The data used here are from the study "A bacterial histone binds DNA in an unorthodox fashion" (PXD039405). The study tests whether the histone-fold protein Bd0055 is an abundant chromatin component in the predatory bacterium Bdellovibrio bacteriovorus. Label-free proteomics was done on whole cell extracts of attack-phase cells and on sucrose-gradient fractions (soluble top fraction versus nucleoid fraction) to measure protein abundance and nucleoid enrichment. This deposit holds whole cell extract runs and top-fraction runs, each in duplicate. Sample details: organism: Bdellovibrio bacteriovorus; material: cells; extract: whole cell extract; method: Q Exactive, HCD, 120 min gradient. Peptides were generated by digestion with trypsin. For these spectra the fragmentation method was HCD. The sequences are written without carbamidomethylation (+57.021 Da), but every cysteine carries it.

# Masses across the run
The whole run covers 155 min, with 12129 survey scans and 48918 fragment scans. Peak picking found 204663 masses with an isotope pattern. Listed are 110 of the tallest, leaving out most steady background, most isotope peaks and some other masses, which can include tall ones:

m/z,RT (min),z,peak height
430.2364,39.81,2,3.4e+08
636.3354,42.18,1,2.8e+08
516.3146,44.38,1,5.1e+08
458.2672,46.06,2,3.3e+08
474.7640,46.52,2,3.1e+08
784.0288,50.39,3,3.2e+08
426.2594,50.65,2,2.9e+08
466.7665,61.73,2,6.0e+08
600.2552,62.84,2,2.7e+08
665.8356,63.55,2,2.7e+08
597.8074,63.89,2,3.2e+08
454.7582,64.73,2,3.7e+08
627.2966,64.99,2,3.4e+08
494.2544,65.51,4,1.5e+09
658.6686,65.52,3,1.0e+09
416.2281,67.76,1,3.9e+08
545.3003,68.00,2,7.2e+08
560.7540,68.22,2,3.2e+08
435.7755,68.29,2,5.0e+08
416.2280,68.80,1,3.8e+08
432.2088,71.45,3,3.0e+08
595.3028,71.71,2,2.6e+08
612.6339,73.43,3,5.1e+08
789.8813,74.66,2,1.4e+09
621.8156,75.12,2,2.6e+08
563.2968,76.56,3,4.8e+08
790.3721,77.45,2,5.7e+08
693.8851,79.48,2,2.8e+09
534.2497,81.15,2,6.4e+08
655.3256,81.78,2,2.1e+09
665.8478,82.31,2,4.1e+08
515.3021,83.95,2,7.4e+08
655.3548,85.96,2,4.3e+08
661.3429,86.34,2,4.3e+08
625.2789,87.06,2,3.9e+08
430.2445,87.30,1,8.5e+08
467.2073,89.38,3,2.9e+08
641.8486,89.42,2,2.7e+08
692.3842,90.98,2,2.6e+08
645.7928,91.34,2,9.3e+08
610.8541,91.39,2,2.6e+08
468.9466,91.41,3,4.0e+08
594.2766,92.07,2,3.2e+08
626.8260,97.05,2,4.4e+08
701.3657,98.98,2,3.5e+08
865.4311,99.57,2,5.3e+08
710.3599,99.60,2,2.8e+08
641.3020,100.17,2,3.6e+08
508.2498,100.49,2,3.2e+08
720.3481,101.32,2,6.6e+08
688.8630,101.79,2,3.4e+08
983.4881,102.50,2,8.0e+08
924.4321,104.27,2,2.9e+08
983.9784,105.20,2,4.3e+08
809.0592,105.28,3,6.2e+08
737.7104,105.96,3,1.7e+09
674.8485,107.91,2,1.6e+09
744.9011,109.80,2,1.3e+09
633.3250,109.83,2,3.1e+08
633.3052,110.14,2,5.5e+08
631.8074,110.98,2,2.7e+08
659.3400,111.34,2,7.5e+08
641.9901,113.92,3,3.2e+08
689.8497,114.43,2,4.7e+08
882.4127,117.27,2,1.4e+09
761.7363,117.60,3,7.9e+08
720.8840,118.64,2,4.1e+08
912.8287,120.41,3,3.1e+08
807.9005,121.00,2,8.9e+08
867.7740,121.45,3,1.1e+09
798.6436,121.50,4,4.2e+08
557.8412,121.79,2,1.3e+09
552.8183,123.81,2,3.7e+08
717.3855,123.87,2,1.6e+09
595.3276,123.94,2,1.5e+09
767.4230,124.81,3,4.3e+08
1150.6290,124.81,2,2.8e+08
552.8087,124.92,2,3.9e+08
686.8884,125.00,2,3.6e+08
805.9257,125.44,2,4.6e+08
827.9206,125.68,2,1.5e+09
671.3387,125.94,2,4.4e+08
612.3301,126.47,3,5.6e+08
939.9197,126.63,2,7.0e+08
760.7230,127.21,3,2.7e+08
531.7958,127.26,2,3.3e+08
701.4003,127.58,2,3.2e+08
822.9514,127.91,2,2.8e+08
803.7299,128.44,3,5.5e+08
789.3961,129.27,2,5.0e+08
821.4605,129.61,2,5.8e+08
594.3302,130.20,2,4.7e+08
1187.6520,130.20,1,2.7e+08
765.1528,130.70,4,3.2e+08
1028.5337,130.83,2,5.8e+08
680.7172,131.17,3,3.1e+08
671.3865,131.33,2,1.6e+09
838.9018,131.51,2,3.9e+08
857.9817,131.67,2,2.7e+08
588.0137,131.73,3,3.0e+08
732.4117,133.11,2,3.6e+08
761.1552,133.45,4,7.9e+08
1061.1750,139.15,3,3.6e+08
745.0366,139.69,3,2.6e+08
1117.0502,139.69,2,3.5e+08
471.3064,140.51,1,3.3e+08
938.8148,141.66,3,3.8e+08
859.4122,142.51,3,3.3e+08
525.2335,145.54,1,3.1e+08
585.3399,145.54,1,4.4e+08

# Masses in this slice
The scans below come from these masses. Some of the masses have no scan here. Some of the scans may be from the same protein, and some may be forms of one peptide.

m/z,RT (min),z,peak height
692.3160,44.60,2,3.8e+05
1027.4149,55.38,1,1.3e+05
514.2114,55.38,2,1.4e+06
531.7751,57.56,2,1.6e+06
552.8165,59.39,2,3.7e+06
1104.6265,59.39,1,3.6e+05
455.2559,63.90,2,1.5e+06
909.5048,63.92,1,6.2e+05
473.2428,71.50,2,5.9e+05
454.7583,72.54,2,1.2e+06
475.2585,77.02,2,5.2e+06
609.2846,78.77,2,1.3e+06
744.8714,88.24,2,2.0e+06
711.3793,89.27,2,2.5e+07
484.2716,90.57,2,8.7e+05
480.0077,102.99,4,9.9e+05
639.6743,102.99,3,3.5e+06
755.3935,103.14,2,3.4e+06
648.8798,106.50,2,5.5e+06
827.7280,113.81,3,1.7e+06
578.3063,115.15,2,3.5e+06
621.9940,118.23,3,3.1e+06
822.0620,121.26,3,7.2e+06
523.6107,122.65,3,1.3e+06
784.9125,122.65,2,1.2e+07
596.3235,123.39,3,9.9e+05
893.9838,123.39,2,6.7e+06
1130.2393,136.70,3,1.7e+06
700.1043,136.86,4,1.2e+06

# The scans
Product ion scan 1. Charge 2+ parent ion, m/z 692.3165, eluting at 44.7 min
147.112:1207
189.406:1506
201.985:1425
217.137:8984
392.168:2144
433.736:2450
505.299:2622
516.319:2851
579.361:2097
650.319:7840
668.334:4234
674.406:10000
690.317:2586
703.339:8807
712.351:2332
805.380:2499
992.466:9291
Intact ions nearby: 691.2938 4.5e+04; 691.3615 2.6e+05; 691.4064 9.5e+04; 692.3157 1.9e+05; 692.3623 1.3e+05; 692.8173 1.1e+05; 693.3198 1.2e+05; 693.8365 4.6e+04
Top candidate: MIM[Oxidation]STTPESQSR
Match confidence: low, 45%
Close rivals: M[Oxidation]IMSTTPESQSR (very low, 15%)
The fragments leave the site open.
From: UvrABC system protein A (uvrA, Q6MRC9), if the peptide is right
Identified fragments for the leading candidate: 217.137 is a2; 392.168 is b3; 703.339 is y6; 992.466 is y9

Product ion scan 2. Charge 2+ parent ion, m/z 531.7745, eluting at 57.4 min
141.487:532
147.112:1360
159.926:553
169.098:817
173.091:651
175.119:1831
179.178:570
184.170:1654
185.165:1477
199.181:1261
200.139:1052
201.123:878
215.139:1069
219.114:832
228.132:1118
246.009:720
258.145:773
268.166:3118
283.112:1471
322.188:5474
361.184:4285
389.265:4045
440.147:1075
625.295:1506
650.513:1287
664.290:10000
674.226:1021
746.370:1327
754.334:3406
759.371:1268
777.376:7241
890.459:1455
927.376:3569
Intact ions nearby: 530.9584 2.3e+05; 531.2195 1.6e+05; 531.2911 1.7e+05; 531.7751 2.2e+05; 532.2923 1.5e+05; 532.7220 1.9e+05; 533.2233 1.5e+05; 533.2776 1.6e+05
Top candidate: ATILSTDGER
Match confidence: very high, 99%
From: UvrABC system protein A (uvrA, Q6MRC9)
Identified fragments: 173.091 is b2; 175.119 is y1; 201.123 is internal-LS; 215.139 is internal-TI; 268.166 is b3-H2O; 361.184 is y3; 664.290 is y6; 759.371 is y7-H2O; 777.376 is y7; 890.459 is y8

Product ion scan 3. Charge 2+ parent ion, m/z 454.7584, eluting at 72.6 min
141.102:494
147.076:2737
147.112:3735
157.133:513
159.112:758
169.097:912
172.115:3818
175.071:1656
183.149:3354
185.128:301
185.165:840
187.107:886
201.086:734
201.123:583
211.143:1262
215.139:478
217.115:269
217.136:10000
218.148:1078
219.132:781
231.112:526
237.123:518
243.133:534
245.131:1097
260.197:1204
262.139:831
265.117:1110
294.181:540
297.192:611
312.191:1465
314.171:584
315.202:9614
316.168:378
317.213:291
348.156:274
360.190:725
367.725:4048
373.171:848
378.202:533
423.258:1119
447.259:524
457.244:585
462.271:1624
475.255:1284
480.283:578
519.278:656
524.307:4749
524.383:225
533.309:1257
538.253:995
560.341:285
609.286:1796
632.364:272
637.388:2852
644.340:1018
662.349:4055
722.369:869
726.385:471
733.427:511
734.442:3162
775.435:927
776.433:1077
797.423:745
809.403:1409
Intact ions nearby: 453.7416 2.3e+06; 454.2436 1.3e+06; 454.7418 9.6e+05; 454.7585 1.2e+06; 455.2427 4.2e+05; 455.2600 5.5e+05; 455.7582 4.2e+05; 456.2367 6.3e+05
Top candidate: SSPITYLK
Match confidence: very high, 99%
From: UvrABC system protein A (uvrA, Q6MRC9)
Identified fragments: 147.076 is a2; 147.112 is y1; 175.071 is b2; 260.197 is y2; 294.181 is internal-PIT-H2O; 312.191 is internal-PIT; 360.190 is internal-ITY-H2O; 367.725 is y6²⁺; 378.202 is internal-ITY; 423.258 is y3; 475.255 is internal-PITY; 524.307 is y4; 637.388 is y5; 734.442 is y6

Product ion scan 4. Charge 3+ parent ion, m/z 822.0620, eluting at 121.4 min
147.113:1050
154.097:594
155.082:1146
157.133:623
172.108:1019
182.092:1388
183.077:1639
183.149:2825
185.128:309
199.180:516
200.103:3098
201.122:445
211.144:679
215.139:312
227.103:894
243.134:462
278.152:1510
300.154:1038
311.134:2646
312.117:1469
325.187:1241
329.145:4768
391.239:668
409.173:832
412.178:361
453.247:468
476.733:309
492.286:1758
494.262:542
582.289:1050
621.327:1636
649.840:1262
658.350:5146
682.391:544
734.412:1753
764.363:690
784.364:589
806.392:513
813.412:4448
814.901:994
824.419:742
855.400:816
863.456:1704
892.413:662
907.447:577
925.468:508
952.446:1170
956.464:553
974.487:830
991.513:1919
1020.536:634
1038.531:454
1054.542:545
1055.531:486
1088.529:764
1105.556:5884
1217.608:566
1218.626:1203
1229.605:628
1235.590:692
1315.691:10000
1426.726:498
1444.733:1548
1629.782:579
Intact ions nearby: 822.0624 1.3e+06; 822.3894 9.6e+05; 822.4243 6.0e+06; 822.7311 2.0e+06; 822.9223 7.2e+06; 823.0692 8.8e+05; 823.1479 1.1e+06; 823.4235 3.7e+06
Top candidate: ALDIEYMPAQDYSGLDGVEHIK
Match confidence: high, 90%
From: UvrABC system protein A (uvrA, Q6MRC9)
Identified fragments: 147.113 is y1; 157.133 is a2; 185.128 is b2; 300.154 is b3; 682.391 is y6; 806.392 is y15-NH3²⁺; 814.901 is y15²⁺; 1054.542 is y10; 1217.608 is y11
Likely also present: QAEPINQEIETLMK (2+), giving 200.103 is b2; 278.152 is y2; 329.145 is b3; 391.239 is y3; 492.286 is y4; 621.327 is y5; 734.412 is y6; 863.456 is y7; 991.513 is y8; 1105.556 is y9; 1315.691 is y11; 1444.733 is y12

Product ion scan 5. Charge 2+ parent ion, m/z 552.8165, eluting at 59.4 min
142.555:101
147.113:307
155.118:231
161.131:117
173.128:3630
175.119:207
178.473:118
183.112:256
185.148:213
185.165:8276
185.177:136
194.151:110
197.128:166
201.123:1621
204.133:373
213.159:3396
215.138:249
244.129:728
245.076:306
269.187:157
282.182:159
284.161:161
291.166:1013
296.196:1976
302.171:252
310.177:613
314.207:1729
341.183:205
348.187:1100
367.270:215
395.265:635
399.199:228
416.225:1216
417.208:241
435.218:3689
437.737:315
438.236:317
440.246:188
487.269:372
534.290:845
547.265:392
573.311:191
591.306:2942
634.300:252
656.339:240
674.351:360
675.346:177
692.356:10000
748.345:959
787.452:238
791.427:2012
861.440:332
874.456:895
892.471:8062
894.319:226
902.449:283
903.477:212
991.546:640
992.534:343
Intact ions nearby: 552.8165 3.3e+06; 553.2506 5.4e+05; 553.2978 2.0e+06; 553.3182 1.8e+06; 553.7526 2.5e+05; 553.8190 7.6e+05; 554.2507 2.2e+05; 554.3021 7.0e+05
Top candidate: LVTVTGVSGSGK
Match confidence: very high, 99%
From: UvrABC system protein A (uvrA, Q6MRC9)
Identified fragments: 147.113 is y1; 173.128 is internal-VT-CO; 183.112 is internal-VT-H2O; 185.165 is a2; 201.123 is internal-VT; 204.133 is y2; 213.159 is b2; 244.129 is internal-GVS; 284.161 is internal-TVT-H2O; 291.166 is y3; 296.196 is b3-H2O; 302.171 is internal-TVT; 314.207 is b3; 348.187 is y4; 395.265 is b4-H2O; 417.208 is y5-H2O; 435.218 is y5; 437.737 is y10-H2O²⁺; 438.236 is y10-H2O²⁺+i; 487.269 is y11-H2O²⁺; 534.290 is y6; 591.306 is y7; 674.351 is y8-H2O; 692.356 is y8; 791.427 is y9; 874.456 is y10-H2O; 892.471 is y10; 991.546 is y11

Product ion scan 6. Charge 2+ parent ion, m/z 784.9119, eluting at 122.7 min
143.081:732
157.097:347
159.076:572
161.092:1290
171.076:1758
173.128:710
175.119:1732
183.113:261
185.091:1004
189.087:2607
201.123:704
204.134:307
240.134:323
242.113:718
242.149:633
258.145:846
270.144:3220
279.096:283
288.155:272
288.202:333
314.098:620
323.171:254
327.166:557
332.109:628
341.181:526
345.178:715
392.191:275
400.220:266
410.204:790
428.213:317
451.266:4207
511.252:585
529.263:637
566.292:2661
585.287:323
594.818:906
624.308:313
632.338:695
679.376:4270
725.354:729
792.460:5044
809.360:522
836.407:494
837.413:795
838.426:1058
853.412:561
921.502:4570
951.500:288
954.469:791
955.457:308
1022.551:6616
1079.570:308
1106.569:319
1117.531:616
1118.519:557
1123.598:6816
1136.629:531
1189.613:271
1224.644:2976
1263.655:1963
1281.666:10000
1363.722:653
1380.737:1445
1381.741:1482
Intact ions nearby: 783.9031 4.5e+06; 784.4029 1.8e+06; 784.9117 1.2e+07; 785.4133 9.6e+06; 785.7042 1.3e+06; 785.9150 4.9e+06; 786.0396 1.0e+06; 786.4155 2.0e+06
Top candidate: STVGTTTEIIDYLR
Match confidence: very high, 99%
From: UvrABC system protein A (uvrA, Q6MRC9)
Identified fragments: 157.097 is internal-VG; 159.076 is internal-GT; 161.092 is a2; 171.076 is b2-H2O; 173.128 is internal-TV-CO; 175.119 is y1; 183.113 is internal-TV-H2O; 189.087 is b2; 201.123 is internal-TV; 240.134 is internal-TVG-H2O; 258.145 is internal-TVG; 270.144 is b3-H2O; 288.155 is b3; 288.202 is y2; 327.166 is b4-H2O; 345.178 is b4; 428.213 is b5-H2O; 451.266 is y3; 529.263 is b6-H2O; 566.292 is y4; 632.338 is y11-H2O²⁺; 679.376 is y5; 792.460 is y6; 921.502 is y7; 1022.551 is y8; 1106.569 is y9-NH3; 1123.598 is y9; 1224.644 is y10; 1263.655 is y11-H2O; 1281.666 is y11; 1380.737 is y12; 1381.741 is y12+i
Likely also present: YDANNIYLAAQYTQTYNATR (3+), giving 279.096 is b2; 624.308 is y5; 725.354 is y6; 853.412 is y7; 954.469 is y8; 1117.531 is y9

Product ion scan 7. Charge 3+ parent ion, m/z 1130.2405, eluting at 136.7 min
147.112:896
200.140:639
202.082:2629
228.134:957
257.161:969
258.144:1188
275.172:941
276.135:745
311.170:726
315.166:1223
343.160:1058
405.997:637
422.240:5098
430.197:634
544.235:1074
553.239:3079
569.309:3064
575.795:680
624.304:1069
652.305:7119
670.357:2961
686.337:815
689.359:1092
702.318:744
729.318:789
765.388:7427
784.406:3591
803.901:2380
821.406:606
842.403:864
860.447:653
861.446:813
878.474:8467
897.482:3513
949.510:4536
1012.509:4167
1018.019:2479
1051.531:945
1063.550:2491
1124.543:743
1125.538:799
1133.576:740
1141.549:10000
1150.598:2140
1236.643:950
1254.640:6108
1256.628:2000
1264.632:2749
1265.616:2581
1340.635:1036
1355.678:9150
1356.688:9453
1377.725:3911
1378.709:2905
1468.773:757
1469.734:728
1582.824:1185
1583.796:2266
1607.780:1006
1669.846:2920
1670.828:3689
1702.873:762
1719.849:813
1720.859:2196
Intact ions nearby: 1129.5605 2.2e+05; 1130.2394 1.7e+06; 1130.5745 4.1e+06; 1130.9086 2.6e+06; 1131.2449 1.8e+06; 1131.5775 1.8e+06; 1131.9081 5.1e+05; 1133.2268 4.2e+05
Top candidate: TEANHVLIANSNINDLSNLTIEDLNTFFQK
Match confidence: very high, 99%
From: UvrABC system protein A (uvrA, Q6MRC9)
Identified fragments: 147.112 is y1; 200.140 is internal-NI-CO; 202.082 is internal-NS; 228.134 is internal-NI; 257.161 is y2-H2O; 258.144 is y2-NH3; 275.172 is y2; 276.135 is internal-FQ; 315.166 is internal-SNI; 343.160 is internal-IND; 422.240 is y3; 430.197 is internal-NDLS; 553.239 is b5; 569.309 is y4; 575.795 is b11²⁺; 624.304 is b12-NH3²⁺; 652.305 is b6; 670.357 is y5; 689.359 is b13²⁺; 765.388 is b7; 784.406 is y6; 803.901 is b15²⁺; 860.447 is b16²⁺; 861.446 is b8-NH3; 878.474 is b8; 897.482 is y7; 949.510 is b9; 1012.509 is y8; 1063.550 is b10; 1133.576 is b11-NH3; 1141.549 is y9; 1150.598 is b11; 1236.643 is y10-H2O; 1254.640 is y10; 1264.632 is b12; 1355.678 is y11; 1356.688 is y11+i; 1377.725 is b13; 1468.773 is y12; 1582.824 is y13; 1669.846 is y14; 1719.849 is b16

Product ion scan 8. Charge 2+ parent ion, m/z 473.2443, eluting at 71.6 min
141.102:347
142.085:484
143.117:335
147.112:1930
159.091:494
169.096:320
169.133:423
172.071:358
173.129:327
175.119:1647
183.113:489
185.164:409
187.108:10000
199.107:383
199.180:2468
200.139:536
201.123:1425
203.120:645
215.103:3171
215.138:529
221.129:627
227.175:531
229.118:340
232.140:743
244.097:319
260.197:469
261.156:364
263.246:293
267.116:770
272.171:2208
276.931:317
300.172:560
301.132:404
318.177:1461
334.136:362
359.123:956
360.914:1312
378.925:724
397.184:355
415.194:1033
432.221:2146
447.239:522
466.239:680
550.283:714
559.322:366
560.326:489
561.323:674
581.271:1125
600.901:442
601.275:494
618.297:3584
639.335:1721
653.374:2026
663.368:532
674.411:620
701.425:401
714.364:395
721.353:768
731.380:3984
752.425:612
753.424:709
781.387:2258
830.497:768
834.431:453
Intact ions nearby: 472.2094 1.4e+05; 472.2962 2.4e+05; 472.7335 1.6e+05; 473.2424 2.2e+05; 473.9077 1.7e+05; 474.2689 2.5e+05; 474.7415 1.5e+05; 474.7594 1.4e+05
Top candidate: DVIWNGNK
Match confidence: very high, 99%
From: UvrABC system protein A (uvrA, Q6MRC9)
Identified fragments: 147.112 is y1; 159.091 is imm(W); 172.071 is internal-NG; 187.108 is a2; 215.103 is b2; 261.156 is y2; 300.172 is internal-IW; 318.177 is y3; 415.194 is y4-NH3; 432.221 is y4; 601.275 is y5-NH3; 618.297 is y5; 714.364 is y6-NH3; 731.380 is y6

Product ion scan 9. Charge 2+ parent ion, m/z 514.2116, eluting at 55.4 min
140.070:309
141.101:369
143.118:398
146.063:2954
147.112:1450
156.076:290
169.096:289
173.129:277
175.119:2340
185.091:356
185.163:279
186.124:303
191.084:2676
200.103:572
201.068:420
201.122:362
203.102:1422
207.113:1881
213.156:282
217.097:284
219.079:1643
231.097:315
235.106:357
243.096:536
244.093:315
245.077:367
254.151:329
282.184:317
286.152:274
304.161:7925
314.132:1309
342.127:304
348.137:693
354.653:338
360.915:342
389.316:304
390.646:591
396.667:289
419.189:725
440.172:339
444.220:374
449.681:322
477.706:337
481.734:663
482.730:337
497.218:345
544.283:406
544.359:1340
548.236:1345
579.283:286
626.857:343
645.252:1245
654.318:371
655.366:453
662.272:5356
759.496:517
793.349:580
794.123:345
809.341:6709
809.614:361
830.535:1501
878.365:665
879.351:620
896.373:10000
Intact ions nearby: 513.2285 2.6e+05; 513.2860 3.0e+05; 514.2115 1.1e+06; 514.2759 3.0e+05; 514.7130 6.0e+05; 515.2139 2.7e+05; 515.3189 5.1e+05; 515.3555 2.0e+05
Top candidate: MSFNEDER
Match confidence: very high, 99%
From: UvrABC system protein A (uvrA, Q6MRC9)
Identified fragments: 175.119 is y1; 191.084 is a2; 201.068 is b2-H2O; 207.113 is internal-SF-CO; 217.097 is internal-SF-H2O; 219.079 is b2; 235.106 is internal-SF; 244.093 is internal-NE; 245.077 is internal-ED; 286.152 is y2-H2O; 304.161 is y2; 348.137 is b3-H2O; 419.189 is y3; 440.172 is y7-NH3²⁺; 548.236 is y4; 645.252 is y5-NH3; 662.272 is y5; 809.341 is y6; 878.365 is y7-H2O; 879.351 is y7-NH3; 896.373 is y7

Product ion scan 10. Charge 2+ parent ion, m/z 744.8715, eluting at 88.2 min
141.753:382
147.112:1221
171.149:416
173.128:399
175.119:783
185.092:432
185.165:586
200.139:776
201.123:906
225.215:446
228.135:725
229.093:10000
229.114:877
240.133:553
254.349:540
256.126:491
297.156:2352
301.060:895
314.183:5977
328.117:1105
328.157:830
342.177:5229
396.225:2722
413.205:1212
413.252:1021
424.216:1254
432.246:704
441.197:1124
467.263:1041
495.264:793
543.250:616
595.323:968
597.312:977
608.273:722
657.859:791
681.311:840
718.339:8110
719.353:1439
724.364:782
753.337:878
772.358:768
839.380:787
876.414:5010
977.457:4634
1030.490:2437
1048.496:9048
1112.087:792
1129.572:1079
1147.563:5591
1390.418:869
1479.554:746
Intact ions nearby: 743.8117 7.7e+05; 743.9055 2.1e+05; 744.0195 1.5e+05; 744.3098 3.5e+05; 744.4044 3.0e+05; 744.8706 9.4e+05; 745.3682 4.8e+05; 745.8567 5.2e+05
Top candidate: GGNIVATGTPDDIMK
Match confidence: very high, 99%
From: UvrABC system protein A (uvrA, Q6MRC9)
Identified fragments: 147.112 is y1; 200.139 is internal-NI-CO; 228.135 is internal-NI; 229.093 is b3; 314.183 is a4; 342.177 is b4; 424.216 is b5-NH3; 441.197 is internal-PDDI; 595.323 is b7-H2O; 718.339 is y6; 876.414 is y8; 977.457 is y9; 1030.490 is y10-H2O; 1048.496 is y10; 1147.563 is y11

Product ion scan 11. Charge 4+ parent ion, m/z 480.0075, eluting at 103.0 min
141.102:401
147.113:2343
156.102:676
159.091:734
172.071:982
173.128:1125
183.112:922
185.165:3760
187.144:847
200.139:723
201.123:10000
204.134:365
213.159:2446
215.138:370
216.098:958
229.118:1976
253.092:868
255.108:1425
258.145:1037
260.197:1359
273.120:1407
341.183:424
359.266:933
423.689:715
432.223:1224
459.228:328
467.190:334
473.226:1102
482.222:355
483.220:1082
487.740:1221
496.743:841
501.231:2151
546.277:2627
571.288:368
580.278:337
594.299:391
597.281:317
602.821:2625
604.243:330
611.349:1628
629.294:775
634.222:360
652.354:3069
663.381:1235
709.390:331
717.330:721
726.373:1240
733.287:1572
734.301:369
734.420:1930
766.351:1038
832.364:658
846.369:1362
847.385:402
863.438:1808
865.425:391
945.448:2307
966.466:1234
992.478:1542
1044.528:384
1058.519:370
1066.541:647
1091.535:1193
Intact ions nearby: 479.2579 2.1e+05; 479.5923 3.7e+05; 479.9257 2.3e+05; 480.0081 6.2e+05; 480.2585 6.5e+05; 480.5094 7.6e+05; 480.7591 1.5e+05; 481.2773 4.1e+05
Top candidate: DLGNTLVIVEHDHDVIK
Match confidence: very high, 99%
From: UvrABC system protein A (uvrA, Q6MRC9)
Identified fragments: 147.113 is y1; 172.071 is internal-GN; 185.165 is internal-LV-CO; 187.144 is internal-TL-CO; 201.123 is a2; 213.159 is internal-LV; 215.138 is internal-TL; 216.098 is internal-NT; 229.118 is b2; 253.092 is internal-HD; 255.108 is internal-GNT-H2O; 258.145 is a3; 260.197 is y2; 273.120 is internal-GNT; 359.266 is y3; 432.223 is y7²⁺; 467.190 is internal-DHDV; 483.220 is b5-H2O; 487.740 is y8-H2O²⁺; 496.743 is y8²⁺; 501.231 is b5; 546.277 is y9²⁺; 602.821 is y10²⁺; 611.349 is y5; 652.354 is y11²⁺; 726.373 is y6; 863.438 is y7; 992.478 is y8
Likely also present: ISGLVTVHFGYDK (3+), giving 482.222 is y4; 629.294 is y5; 766.351 is y6; 865.425 is y7; 966.466 is y8

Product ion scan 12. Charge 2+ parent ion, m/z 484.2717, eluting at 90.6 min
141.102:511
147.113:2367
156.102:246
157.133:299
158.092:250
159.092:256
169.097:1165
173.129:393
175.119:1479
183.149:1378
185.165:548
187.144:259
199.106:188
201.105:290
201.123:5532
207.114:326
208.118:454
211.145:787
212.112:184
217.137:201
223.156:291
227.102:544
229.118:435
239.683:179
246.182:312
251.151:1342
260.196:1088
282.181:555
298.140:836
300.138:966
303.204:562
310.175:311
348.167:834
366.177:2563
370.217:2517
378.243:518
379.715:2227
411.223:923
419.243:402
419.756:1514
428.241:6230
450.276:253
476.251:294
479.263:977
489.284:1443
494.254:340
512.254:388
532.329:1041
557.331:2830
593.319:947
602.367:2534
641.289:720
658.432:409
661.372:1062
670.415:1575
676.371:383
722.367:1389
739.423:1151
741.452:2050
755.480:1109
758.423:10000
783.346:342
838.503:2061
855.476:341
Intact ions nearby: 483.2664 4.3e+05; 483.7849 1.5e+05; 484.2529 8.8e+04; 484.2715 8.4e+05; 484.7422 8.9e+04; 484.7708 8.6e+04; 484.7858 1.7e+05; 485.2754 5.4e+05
Top candidate: DIHLWGVK
Match confidence: very high, 99%
From: UvrABC system protein A (uvrA, Q6MRC9)
Identified fragments: 147.113 is y1; 159.092 is imm(W); 201.123 is a2; 229.118 is b2; 246.182 is y2; 303.204 is y3; 348.167 is b3-H2O; 366.177 is b3; 370.217 is y6²⁺; 411.223 is b7²⁺; 479.263 is b4; 489.284 is y4; 494.254 is internal-HLWG; 602.367 is y5; 722.367 is b6; 739.423 is y6
Likely also present: IPPEILMR (2+), giving 175.119 is y1; 211.145 is b2; 419.243 is y3; 532.329 is y4; 661.372 is y5; 758.423 is y6; 855.476 is y7

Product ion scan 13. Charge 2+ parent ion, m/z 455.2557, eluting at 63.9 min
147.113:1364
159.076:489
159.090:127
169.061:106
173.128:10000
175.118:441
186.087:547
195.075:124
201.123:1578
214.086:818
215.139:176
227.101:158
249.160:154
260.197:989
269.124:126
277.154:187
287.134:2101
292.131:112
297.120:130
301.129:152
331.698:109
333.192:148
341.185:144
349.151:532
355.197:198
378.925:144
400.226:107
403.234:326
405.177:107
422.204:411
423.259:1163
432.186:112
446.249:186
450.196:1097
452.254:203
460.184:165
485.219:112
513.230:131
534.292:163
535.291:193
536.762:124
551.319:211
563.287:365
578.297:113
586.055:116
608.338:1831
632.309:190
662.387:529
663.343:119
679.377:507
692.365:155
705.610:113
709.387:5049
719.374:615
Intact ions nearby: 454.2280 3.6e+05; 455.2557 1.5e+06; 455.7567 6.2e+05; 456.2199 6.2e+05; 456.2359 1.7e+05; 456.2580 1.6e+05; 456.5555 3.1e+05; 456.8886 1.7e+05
Top candidate: SLTGQYLK
Match confidence: very high, 99%
From: UvrABC system protein A (uvrA, Q6MRC9)
Identified fragments: 147.113 is y1; 159.076 is internal-TG; 173.128 is a2; 186.087 is internal-GQ; 201.123 is b2; 215.139 is internal-LT; 249.160 is internal-YL-CO; 260.197 is y2; 269.124 is internal-TGQ-H2O; 277.154 is internal-YL; 287.134 is internal-TGQ; 292.131 is internal-QY; 341.185 is b4-H2O; 349.151 is internal-GQY; 355.197 is y6²⁺; 423.259 is y3; 446.249 is prec-H2O²⁺; 450.196 is internal-TGQY; 534.292 is y4-NH3; 551.319 is y4; 608.338 is y5; 632.309 is b6-H2O; 692.365 is y6-NH3; 709.387 is y6

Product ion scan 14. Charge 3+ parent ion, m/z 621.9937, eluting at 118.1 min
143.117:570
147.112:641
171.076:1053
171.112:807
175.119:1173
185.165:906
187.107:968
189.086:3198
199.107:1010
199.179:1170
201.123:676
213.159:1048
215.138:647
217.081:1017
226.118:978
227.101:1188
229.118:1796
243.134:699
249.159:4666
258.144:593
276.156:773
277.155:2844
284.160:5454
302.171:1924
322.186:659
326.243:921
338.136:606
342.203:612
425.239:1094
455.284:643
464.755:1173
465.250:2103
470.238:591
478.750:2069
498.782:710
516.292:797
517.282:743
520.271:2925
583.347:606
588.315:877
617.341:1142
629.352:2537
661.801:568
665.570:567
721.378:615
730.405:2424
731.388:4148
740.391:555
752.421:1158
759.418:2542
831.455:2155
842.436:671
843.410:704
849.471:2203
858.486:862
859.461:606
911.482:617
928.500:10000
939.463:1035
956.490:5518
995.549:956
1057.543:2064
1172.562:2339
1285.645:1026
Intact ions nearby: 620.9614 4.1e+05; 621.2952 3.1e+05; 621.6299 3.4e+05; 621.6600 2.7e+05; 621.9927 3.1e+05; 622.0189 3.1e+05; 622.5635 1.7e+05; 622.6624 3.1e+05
Top candidate: STLYILDEPTTGLHFR via the M+1 peak
Match confidence: very high, 99%
From: UvrABC system protein A (uvrA, Q6MRC9)
Identified fragments: 143.117 is internal-GL-CO; 171.076 is b2-H2O; 171.112 is internal-GL; 175.119 is y1; 189.086 is b2; 199.107 is internal-PT; 201.123 is internal-LD-CO; 215.138 is internal-TL; 227.101 is internal-EP; 229.118 is internal-LD; 249.159 is internal-LY-CO; 277.155 is internal-LY; 284.160 is b3-H2O; 302.171 is b3; 322.186 is y2; 342.203 is internal-ILD; 464.755 is y8²⁺; 520.271 is y9-H2O²⁺; 629.352 is y5; 730.405 is y6; 831.455 is y7; 911.482 is y8-NH3; 928.500 is y8; 1057.543 is y9; 1172.562 is y10; 1285.645 is y11

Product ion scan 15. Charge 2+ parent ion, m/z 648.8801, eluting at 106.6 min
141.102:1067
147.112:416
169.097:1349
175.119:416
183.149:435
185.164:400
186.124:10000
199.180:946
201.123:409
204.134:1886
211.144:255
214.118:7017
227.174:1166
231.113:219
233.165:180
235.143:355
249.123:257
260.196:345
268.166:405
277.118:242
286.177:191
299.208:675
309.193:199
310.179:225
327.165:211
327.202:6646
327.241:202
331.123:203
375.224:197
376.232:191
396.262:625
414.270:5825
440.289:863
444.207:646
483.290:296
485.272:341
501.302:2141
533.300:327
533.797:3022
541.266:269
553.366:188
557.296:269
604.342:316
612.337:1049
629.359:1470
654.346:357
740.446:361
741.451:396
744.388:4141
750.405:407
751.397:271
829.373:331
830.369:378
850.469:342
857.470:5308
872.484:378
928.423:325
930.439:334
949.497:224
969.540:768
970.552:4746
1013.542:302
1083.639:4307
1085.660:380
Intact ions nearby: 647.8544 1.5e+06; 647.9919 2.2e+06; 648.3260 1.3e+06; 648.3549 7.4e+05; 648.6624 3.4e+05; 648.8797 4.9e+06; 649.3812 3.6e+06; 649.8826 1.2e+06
Top candidate: NVLLIDQSPIGK
Match confidence: very high, 99%
From: UvrABC system protein A (uvrA, Q6MRC9)
Identified fragments: 147.112 is y1; 183.149 is internal-PI-CO; 186.124 is a2; 199.180 is internal-LL-CO; 204.134 is y2; 211.144 is internal-PI; 214.118 is b2; 227.174 is internal-LL; 268.166 is internal-PIG; 299.208 is a3; 309.193 is b3-H2O; 310.179 is b3-NH3; 327.202 is b3; 331.123 is internal-DQS; 396.262 is y4-H2O; 414.270 is y4; 440.289 is b4; 444.207 is internal-IDQS; 483.290 is y5-H2O; 501.302 is y5; 553.366 is b5; 612.337 is y6-NH3; 629.359 is y6; 744.388 is y7; 857.470 is y8; 970.552 is y9; 1083.639 is y10

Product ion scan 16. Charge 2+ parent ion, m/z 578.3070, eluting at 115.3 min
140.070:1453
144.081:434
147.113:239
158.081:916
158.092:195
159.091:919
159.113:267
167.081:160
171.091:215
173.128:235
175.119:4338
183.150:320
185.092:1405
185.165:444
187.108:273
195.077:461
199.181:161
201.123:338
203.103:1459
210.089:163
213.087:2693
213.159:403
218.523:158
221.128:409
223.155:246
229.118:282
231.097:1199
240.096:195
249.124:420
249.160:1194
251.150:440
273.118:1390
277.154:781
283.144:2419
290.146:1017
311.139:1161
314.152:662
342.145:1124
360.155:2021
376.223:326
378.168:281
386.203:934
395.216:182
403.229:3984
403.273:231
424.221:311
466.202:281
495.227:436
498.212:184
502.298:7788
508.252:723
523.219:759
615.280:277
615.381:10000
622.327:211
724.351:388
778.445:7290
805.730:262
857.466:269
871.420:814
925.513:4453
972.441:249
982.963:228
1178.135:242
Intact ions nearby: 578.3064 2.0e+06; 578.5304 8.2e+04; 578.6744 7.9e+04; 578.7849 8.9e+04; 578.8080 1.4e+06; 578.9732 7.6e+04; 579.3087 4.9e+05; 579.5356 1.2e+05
Top candidate: ETFYLVIDR
Match confidence: very high, 99%
From: UvrABC system protein A (uvrA, Q6MRC9)
Identified fragments: 158.092 is y1-NH3; 175.119 is y1; 185.165 is internal-LV-CO; 201.123 is internal-ID-CO; 203.103 is a2; 213.087 is b2-H2O; 213.159 is internal-LV; 221.128 is internal-TF-CO; 229.118 is internal-ID; 231.097 is b2; 249.124 is internal-TF; 249.160 is internal-YL-CO; 273.118 is y2-NH3; 277.154 is internal-YL; 283.144 is internal-FY-CO; 290.146 is y2; 311.139 is internal-FY; 360.155 is b3-H2O; 376.223 is internal-YLV; 378.168 is b3; 386.203 is y3-NH3; 403.229 is y3; 424.221 is internal-FYL; 502.298 is y4; 523.219 is b4-H2O; 615.381 is y5; 778.445 is y6; 925.513 is y7

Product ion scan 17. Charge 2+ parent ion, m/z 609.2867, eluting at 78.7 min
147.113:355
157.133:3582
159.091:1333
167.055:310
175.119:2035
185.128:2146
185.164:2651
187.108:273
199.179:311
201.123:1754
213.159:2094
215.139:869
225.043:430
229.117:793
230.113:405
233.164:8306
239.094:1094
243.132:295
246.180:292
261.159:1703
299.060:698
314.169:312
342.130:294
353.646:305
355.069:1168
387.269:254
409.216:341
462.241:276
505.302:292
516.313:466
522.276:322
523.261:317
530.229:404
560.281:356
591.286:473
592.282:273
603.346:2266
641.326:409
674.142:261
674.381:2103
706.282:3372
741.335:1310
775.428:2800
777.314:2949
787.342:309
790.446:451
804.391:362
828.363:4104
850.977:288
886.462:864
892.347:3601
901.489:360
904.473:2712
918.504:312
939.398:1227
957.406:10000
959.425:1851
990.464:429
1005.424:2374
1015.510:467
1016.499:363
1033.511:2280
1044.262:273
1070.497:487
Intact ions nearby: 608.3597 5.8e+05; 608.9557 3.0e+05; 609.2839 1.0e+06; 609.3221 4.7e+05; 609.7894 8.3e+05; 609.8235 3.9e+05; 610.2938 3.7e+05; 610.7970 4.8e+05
Top candidate: FIESMSNYAR
Match confidence: very high, 99%
From: UvrABC system protein A (uvrA, Q6MRC9)
Identified fragments: 175.119 is y1; 233.164 is a2; 261.159 is b2; 409.216 is y3; 523.261 is y4; 592.282 is y5-H2O; 741.335 is y6; 828.363 is y7; 939.398 is y8-H2O; 957.406 is y8; 1070.497 is y9
Likely also present: ALEETASEIVR (2+), giving 185.128 is b2; 314.169 is b3; 387.269 is y3; 516.313 is y4; 603.346 is y5; 674.381 is y6; 775.428 is y7; 904.473 is y8; 1033.511 is y9

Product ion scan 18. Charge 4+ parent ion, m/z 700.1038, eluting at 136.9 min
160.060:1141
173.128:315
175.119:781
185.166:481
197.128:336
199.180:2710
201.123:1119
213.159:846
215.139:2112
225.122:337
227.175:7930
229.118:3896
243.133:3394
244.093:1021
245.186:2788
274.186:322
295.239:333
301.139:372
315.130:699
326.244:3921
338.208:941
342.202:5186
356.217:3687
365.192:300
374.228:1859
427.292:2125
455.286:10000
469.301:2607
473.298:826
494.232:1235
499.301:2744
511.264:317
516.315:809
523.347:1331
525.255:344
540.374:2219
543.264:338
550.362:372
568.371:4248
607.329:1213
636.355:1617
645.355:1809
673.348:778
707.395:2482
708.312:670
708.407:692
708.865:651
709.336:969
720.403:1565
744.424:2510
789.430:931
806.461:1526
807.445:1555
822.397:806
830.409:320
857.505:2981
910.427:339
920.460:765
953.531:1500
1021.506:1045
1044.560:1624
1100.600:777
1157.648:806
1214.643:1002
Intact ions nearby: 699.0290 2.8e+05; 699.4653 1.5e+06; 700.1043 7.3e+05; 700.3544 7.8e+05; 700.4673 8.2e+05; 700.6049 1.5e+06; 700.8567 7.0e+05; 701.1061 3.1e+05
Top candidate: NIHEILSMTVNEAMNFFVAHPNIR
Match confidence: very high, 99%
From: UvrABC system protein A (uvrA, Q6MRC9)
Identified fragments: 175.119 is y1; 315.130 is internal-NEA; 338.208 is internal-EIL-H2O; 356.217 is internal-EIL; 365.192 is b3; 494.232 is b4; 499.301 is y4; 511.264 is b9-H2O²⁺; 607.329 is b5; 636.355 is y5; 673.348 is y11²⁺; 707.395 is y6; 708.865 is y12²⁺; 720.403 is b6; 789.430 is b7-H2O; 806.461 is y7; 807.445 is b7; 830.409 is y14²⁺; 920.460 is b8-H2O; 953.531 is y8; 1021.506 is b9-H2O; 1100.600 is y9; 1214.643 is y10

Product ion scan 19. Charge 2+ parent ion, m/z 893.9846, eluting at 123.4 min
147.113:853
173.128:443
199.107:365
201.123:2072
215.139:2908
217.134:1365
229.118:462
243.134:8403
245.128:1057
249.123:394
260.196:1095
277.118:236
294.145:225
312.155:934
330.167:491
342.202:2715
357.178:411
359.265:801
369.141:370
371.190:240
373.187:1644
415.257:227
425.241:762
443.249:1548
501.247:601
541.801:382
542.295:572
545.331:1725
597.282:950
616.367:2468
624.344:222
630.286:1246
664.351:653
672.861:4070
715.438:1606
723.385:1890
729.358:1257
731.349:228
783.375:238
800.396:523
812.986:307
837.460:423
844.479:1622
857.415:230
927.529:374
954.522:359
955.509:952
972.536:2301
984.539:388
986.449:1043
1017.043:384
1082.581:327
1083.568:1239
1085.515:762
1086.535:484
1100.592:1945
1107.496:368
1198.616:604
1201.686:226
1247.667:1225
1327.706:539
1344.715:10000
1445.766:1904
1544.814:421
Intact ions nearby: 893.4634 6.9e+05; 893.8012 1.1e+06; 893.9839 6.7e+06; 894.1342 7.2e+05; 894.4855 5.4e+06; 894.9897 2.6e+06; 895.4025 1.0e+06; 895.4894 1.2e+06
Top candidate: LEVTPFQQEVAGEVLK
Match confidence: very high, 99%
From: UvrABC system protein A (uvrA, Q6MRC9)
Identified fragments: 147.113 is y1; 173.128 is internal-VT-CO; 199.107 is internal-TP; 201.123 is internal-VT; 215.139 is a2; 217.134 is internal-PF-CO; 229.118 is internal-EV; 243.134 is b2; 245.128 is internal-PF; 260.196 is y2; 312.155 is internal-EVT-H2O; 330.167 is internal-EVT; 342.202 is b3; 357.178 is internal-QEV; 359.265 is y3; 373.187 is internal-PFQ; 415.257 is a4; 425.241 is b4-H2O; 443.249 is b4; 501.247 is internal-PFQQ; 541.801 is y10-H2O²⁺; 545.331 is y5; 616.367 is y6; 630.286 is internal-PFQQE; 664.351 is y12-NH3²⁺; 672.861 is y12²⁺; 715.438 is y7; 723.385 is y13²⁺; 729.358 is internal-PFQQEV; 844.479 is y8; 954.522 is y9-H2O; 955.509 is y9-NH3; 972.536 is y9; 1082.581 is y10-H2O; 1083.568 is y10-NH3; 1100.592 is y10; 1247.667 is y11; 1344.715 is y12; 1445.766 is y13

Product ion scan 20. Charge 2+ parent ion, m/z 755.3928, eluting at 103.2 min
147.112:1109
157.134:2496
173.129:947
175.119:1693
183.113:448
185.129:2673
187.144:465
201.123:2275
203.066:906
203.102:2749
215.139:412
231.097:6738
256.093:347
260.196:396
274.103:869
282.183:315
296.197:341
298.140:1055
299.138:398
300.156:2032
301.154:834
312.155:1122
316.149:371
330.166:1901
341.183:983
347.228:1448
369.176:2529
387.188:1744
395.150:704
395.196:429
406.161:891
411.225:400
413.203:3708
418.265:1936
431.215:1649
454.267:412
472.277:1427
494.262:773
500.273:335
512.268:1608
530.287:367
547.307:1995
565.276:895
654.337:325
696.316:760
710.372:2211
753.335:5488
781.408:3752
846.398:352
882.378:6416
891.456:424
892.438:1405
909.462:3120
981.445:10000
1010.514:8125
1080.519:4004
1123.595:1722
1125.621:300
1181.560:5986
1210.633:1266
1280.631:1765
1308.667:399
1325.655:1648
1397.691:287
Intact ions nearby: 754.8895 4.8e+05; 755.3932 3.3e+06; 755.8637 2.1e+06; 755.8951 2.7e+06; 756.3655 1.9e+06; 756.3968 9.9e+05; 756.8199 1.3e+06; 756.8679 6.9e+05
Top candidate: LADSLTQAYEASIK
Match confidence: low, 50%
Close rivals: IADSLTQAYEASIK (low, 50%)
I/L variants: identical fragment masses.
From: UvrABC system protein A (uvrA, Q6MRC9)
Identified fragments for the leading candidate: 147.112 is y1; 157.134 is a2; 185.129 is b2; 256.093 is internal-ADS-H2O; 260.196 is y2; 274.103 is internal-ADS; 298.140 is internal-DSL-H2O; 300.156 is b3; 316.149 is internal-DSL; 347.228 is y3; 369.176 is b4-H2O; 387.188 is b4; 418.265 is y4; 472.277 is a5; 500.273 is b5; 530.287 is y5-NH3; 547.307 is y5; 710.372 is y6; 781.408 is y7; 891.456 is y8-H2O; 892.438 is y8-NH3; 909.462 is y8; 1010.514 is y9; 1123.595 is y10; 1210.633 is y11; 1325.655 is y12
Likely also present: TEVTVVEGMQFDR (2+), giving 175.119 is y1; 231.097 is b2; 330.166 is b3; 431.215 is b4; 565.276 is y4; 696.316 is y5; 753.335 is y6; 882.378 is y7; 981.445 is y8; 1080.519 is y9; 1181.560 is y10; 1280.631 is y11

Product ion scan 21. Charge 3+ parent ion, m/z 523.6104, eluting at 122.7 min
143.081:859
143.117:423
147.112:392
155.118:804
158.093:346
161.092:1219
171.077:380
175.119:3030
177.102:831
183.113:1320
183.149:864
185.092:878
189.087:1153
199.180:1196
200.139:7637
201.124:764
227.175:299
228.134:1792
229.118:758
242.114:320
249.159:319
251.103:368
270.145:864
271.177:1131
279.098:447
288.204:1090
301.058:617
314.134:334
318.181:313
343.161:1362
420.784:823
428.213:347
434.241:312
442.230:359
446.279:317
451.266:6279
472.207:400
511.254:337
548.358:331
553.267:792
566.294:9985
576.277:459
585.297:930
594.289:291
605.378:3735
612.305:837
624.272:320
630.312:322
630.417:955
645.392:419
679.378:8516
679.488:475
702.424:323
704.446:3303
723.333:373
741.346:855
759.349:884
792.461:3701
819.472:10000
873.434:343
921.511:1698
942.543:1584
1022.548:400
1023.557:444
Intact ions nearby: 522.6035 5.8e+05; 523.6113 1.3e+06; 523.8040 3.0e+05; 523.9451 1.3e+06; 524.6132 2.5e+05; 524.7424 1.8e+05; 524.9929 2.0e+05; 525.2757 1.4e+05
The same neutral mass as scan 6, at another charge and at about the same time. The peaks in common include that scan's y1, y2, y3, y4, y5, y6, y7 and y8.
Top candidate: STVGTTTEIIDYLR
Match confidence: very high, 99%
From: UvrABC system protein A (uvrA, Q6MRC9)
Identified fragments: 158.093 is y1-NH3; 161.092 is a2; 171.077 is b2-H2O; 175.119 is y1; 183.113 is internal-TV-H2O; 189.087 is b2; 199.180 is internal-II-CO; 201.124 is internal-TV; 227.175 is internal-II; 229.118 is internal-ID; 251.103 is internal-DY-CO; 270.145 is b3-H2O; 271.177 is y2-NH3; 279.098 is internal-DY; 288.204 is y2; 428.213 is b5-H2O; 434.241 is y3-NH3; 451.266 is y3; 566.294 is y4; 630.312 is b7-H2O; 679.378 is y5; 759.349 is b8-H2O; 792.461 is y6; 921.511 is y7; 1022.548 is y8; 1023.557 is y8+i
Likely also present: NIDVGFLIR (2+), giving 228.134 is b2; 343.161 is b3; 442.230 is b4; 548.358 is y4; 605.378 is y5; 704.446 is y6; 819.472 is y7

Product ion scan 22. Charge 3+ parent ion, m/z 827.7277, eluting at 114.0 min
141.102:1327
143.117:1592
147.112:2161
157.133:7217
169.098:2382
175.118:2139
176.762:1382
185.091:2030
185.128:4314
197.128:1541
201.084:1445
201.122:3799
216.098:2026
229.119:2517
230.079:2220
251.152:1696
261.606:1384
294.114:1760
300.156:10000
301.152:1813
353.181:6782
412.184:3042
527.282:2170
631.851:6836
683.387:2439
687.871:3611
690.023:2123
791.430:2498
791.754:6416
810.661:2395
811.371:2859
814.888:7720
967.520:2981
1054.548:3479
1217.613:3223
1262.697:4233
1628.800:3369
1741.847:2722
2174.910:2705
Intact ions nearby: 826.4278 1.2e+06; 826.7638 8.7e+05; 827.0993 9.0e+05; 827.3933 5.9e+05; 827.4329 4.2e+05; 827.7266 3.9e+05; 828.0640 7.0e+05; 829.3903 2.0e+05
Top candidate: ALDIEYM[Oxidation]PAQDYSGLDGVEHIK via the M+1 peak
Match confidence: high, 90%
From: UvrABC system protein A (uvrA, Q6MRC9)
Identified fragments: 147.112 is y1; 157.133 is a2; 185.128 is b2; 300.156 is b3; 412.184 is internal-PAQD; 814.888 is y15²⁺; 967.520 is y9; 1054.548 is y10; 1217.613 is y11; 1628.800 is y15

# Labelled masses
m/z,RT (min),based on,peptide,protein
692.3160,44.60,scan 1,MIM[Oxidation]STTPESQSR (only a guess),"uvrA, if the peptide is right"
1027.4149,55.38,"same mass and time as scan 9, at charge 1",MSFNEDER,uvrA
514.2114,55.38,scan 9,MSFNEDER,uvrA
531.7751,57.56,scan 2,ATILSTDGER,uvrA
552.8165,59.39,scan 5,LVTVTGVSGSGK,uvrA
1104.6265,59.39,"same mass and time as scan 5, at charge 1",LVTVTGVSGSGK,uvrA
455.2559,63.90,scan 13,SLTGQYLK,uvrA
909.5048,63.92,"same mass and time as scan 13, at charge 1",SLTGQYLK,uvrA
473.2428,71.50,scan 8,DVIWNGNK,uvrA
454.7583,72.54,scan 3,SSPITYLK,uvrA
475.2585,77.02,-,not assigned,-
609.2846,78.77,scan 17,FIESMSNYAR,uvrA
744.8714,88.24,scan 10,GGNIVATGTPDDIMK,uvrA
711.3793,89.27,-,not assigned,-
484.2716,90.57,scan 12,DIHLWGVK,uvrA
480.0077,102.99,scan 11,DLGNTLVIVEHDHDVIK,uvrA
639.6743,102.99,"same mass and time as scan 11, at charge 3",DLGNTLVIVEHDHDVIK,uvrA
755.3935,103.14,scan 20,LADSLTQAYEASIK (I or L uncertain),uvrA
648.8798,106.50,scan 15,NVLLIDQSPIGK,uvrA
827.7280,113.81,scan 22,ALDIEYM[Oxidation]PAQDYSGLDGVEHIK via the M+1 peak,uvrA
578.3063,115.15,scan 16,ETFYLVIDR,uvrA
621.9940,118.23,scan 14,STLYILDEPTTGLHFR via the M+1 peak,uvrA
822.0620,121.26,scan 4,ALDIEYMPAQDYSGLDGVEHIK,uvrA
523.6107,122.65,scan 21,STVGTTTEIIDYLR,uvrA
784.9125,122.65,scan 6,STVGTTTEIIDYLR,uvrA
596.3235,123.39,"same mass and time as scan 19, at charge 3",LEVTPFQQEVAGEVLK,uvrA
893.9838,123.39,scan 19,LEVTPFQQEVAGEVLK,uvrA
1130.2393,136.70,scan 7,TEANHVLIANSNINDLSNLTIEDLNTFFQK,uvrA
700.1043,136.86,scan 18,NIHEILSMTVNEAMNFFVAHPNIR,uvrA

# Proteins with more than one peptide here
- Scans 2, 3, 4, 5, 6, 7, 8, 9, 10, 11, 12, 13, 14, 15, 16, 17, 18, 19, 20, 21 and 22: 19 peptides of UvrABC system protein A (uvrA, Q6MRC9). These scans cover residues 3-10, 53-62, 96-109, 246-262, 265-278, 288-297, 399-406, 450-495, 570-586, 672-683, 698-731, 735-742, 820-843, 887-902, 948-962 and 966-973 of its 982 residues. Scan 1 may belong here too.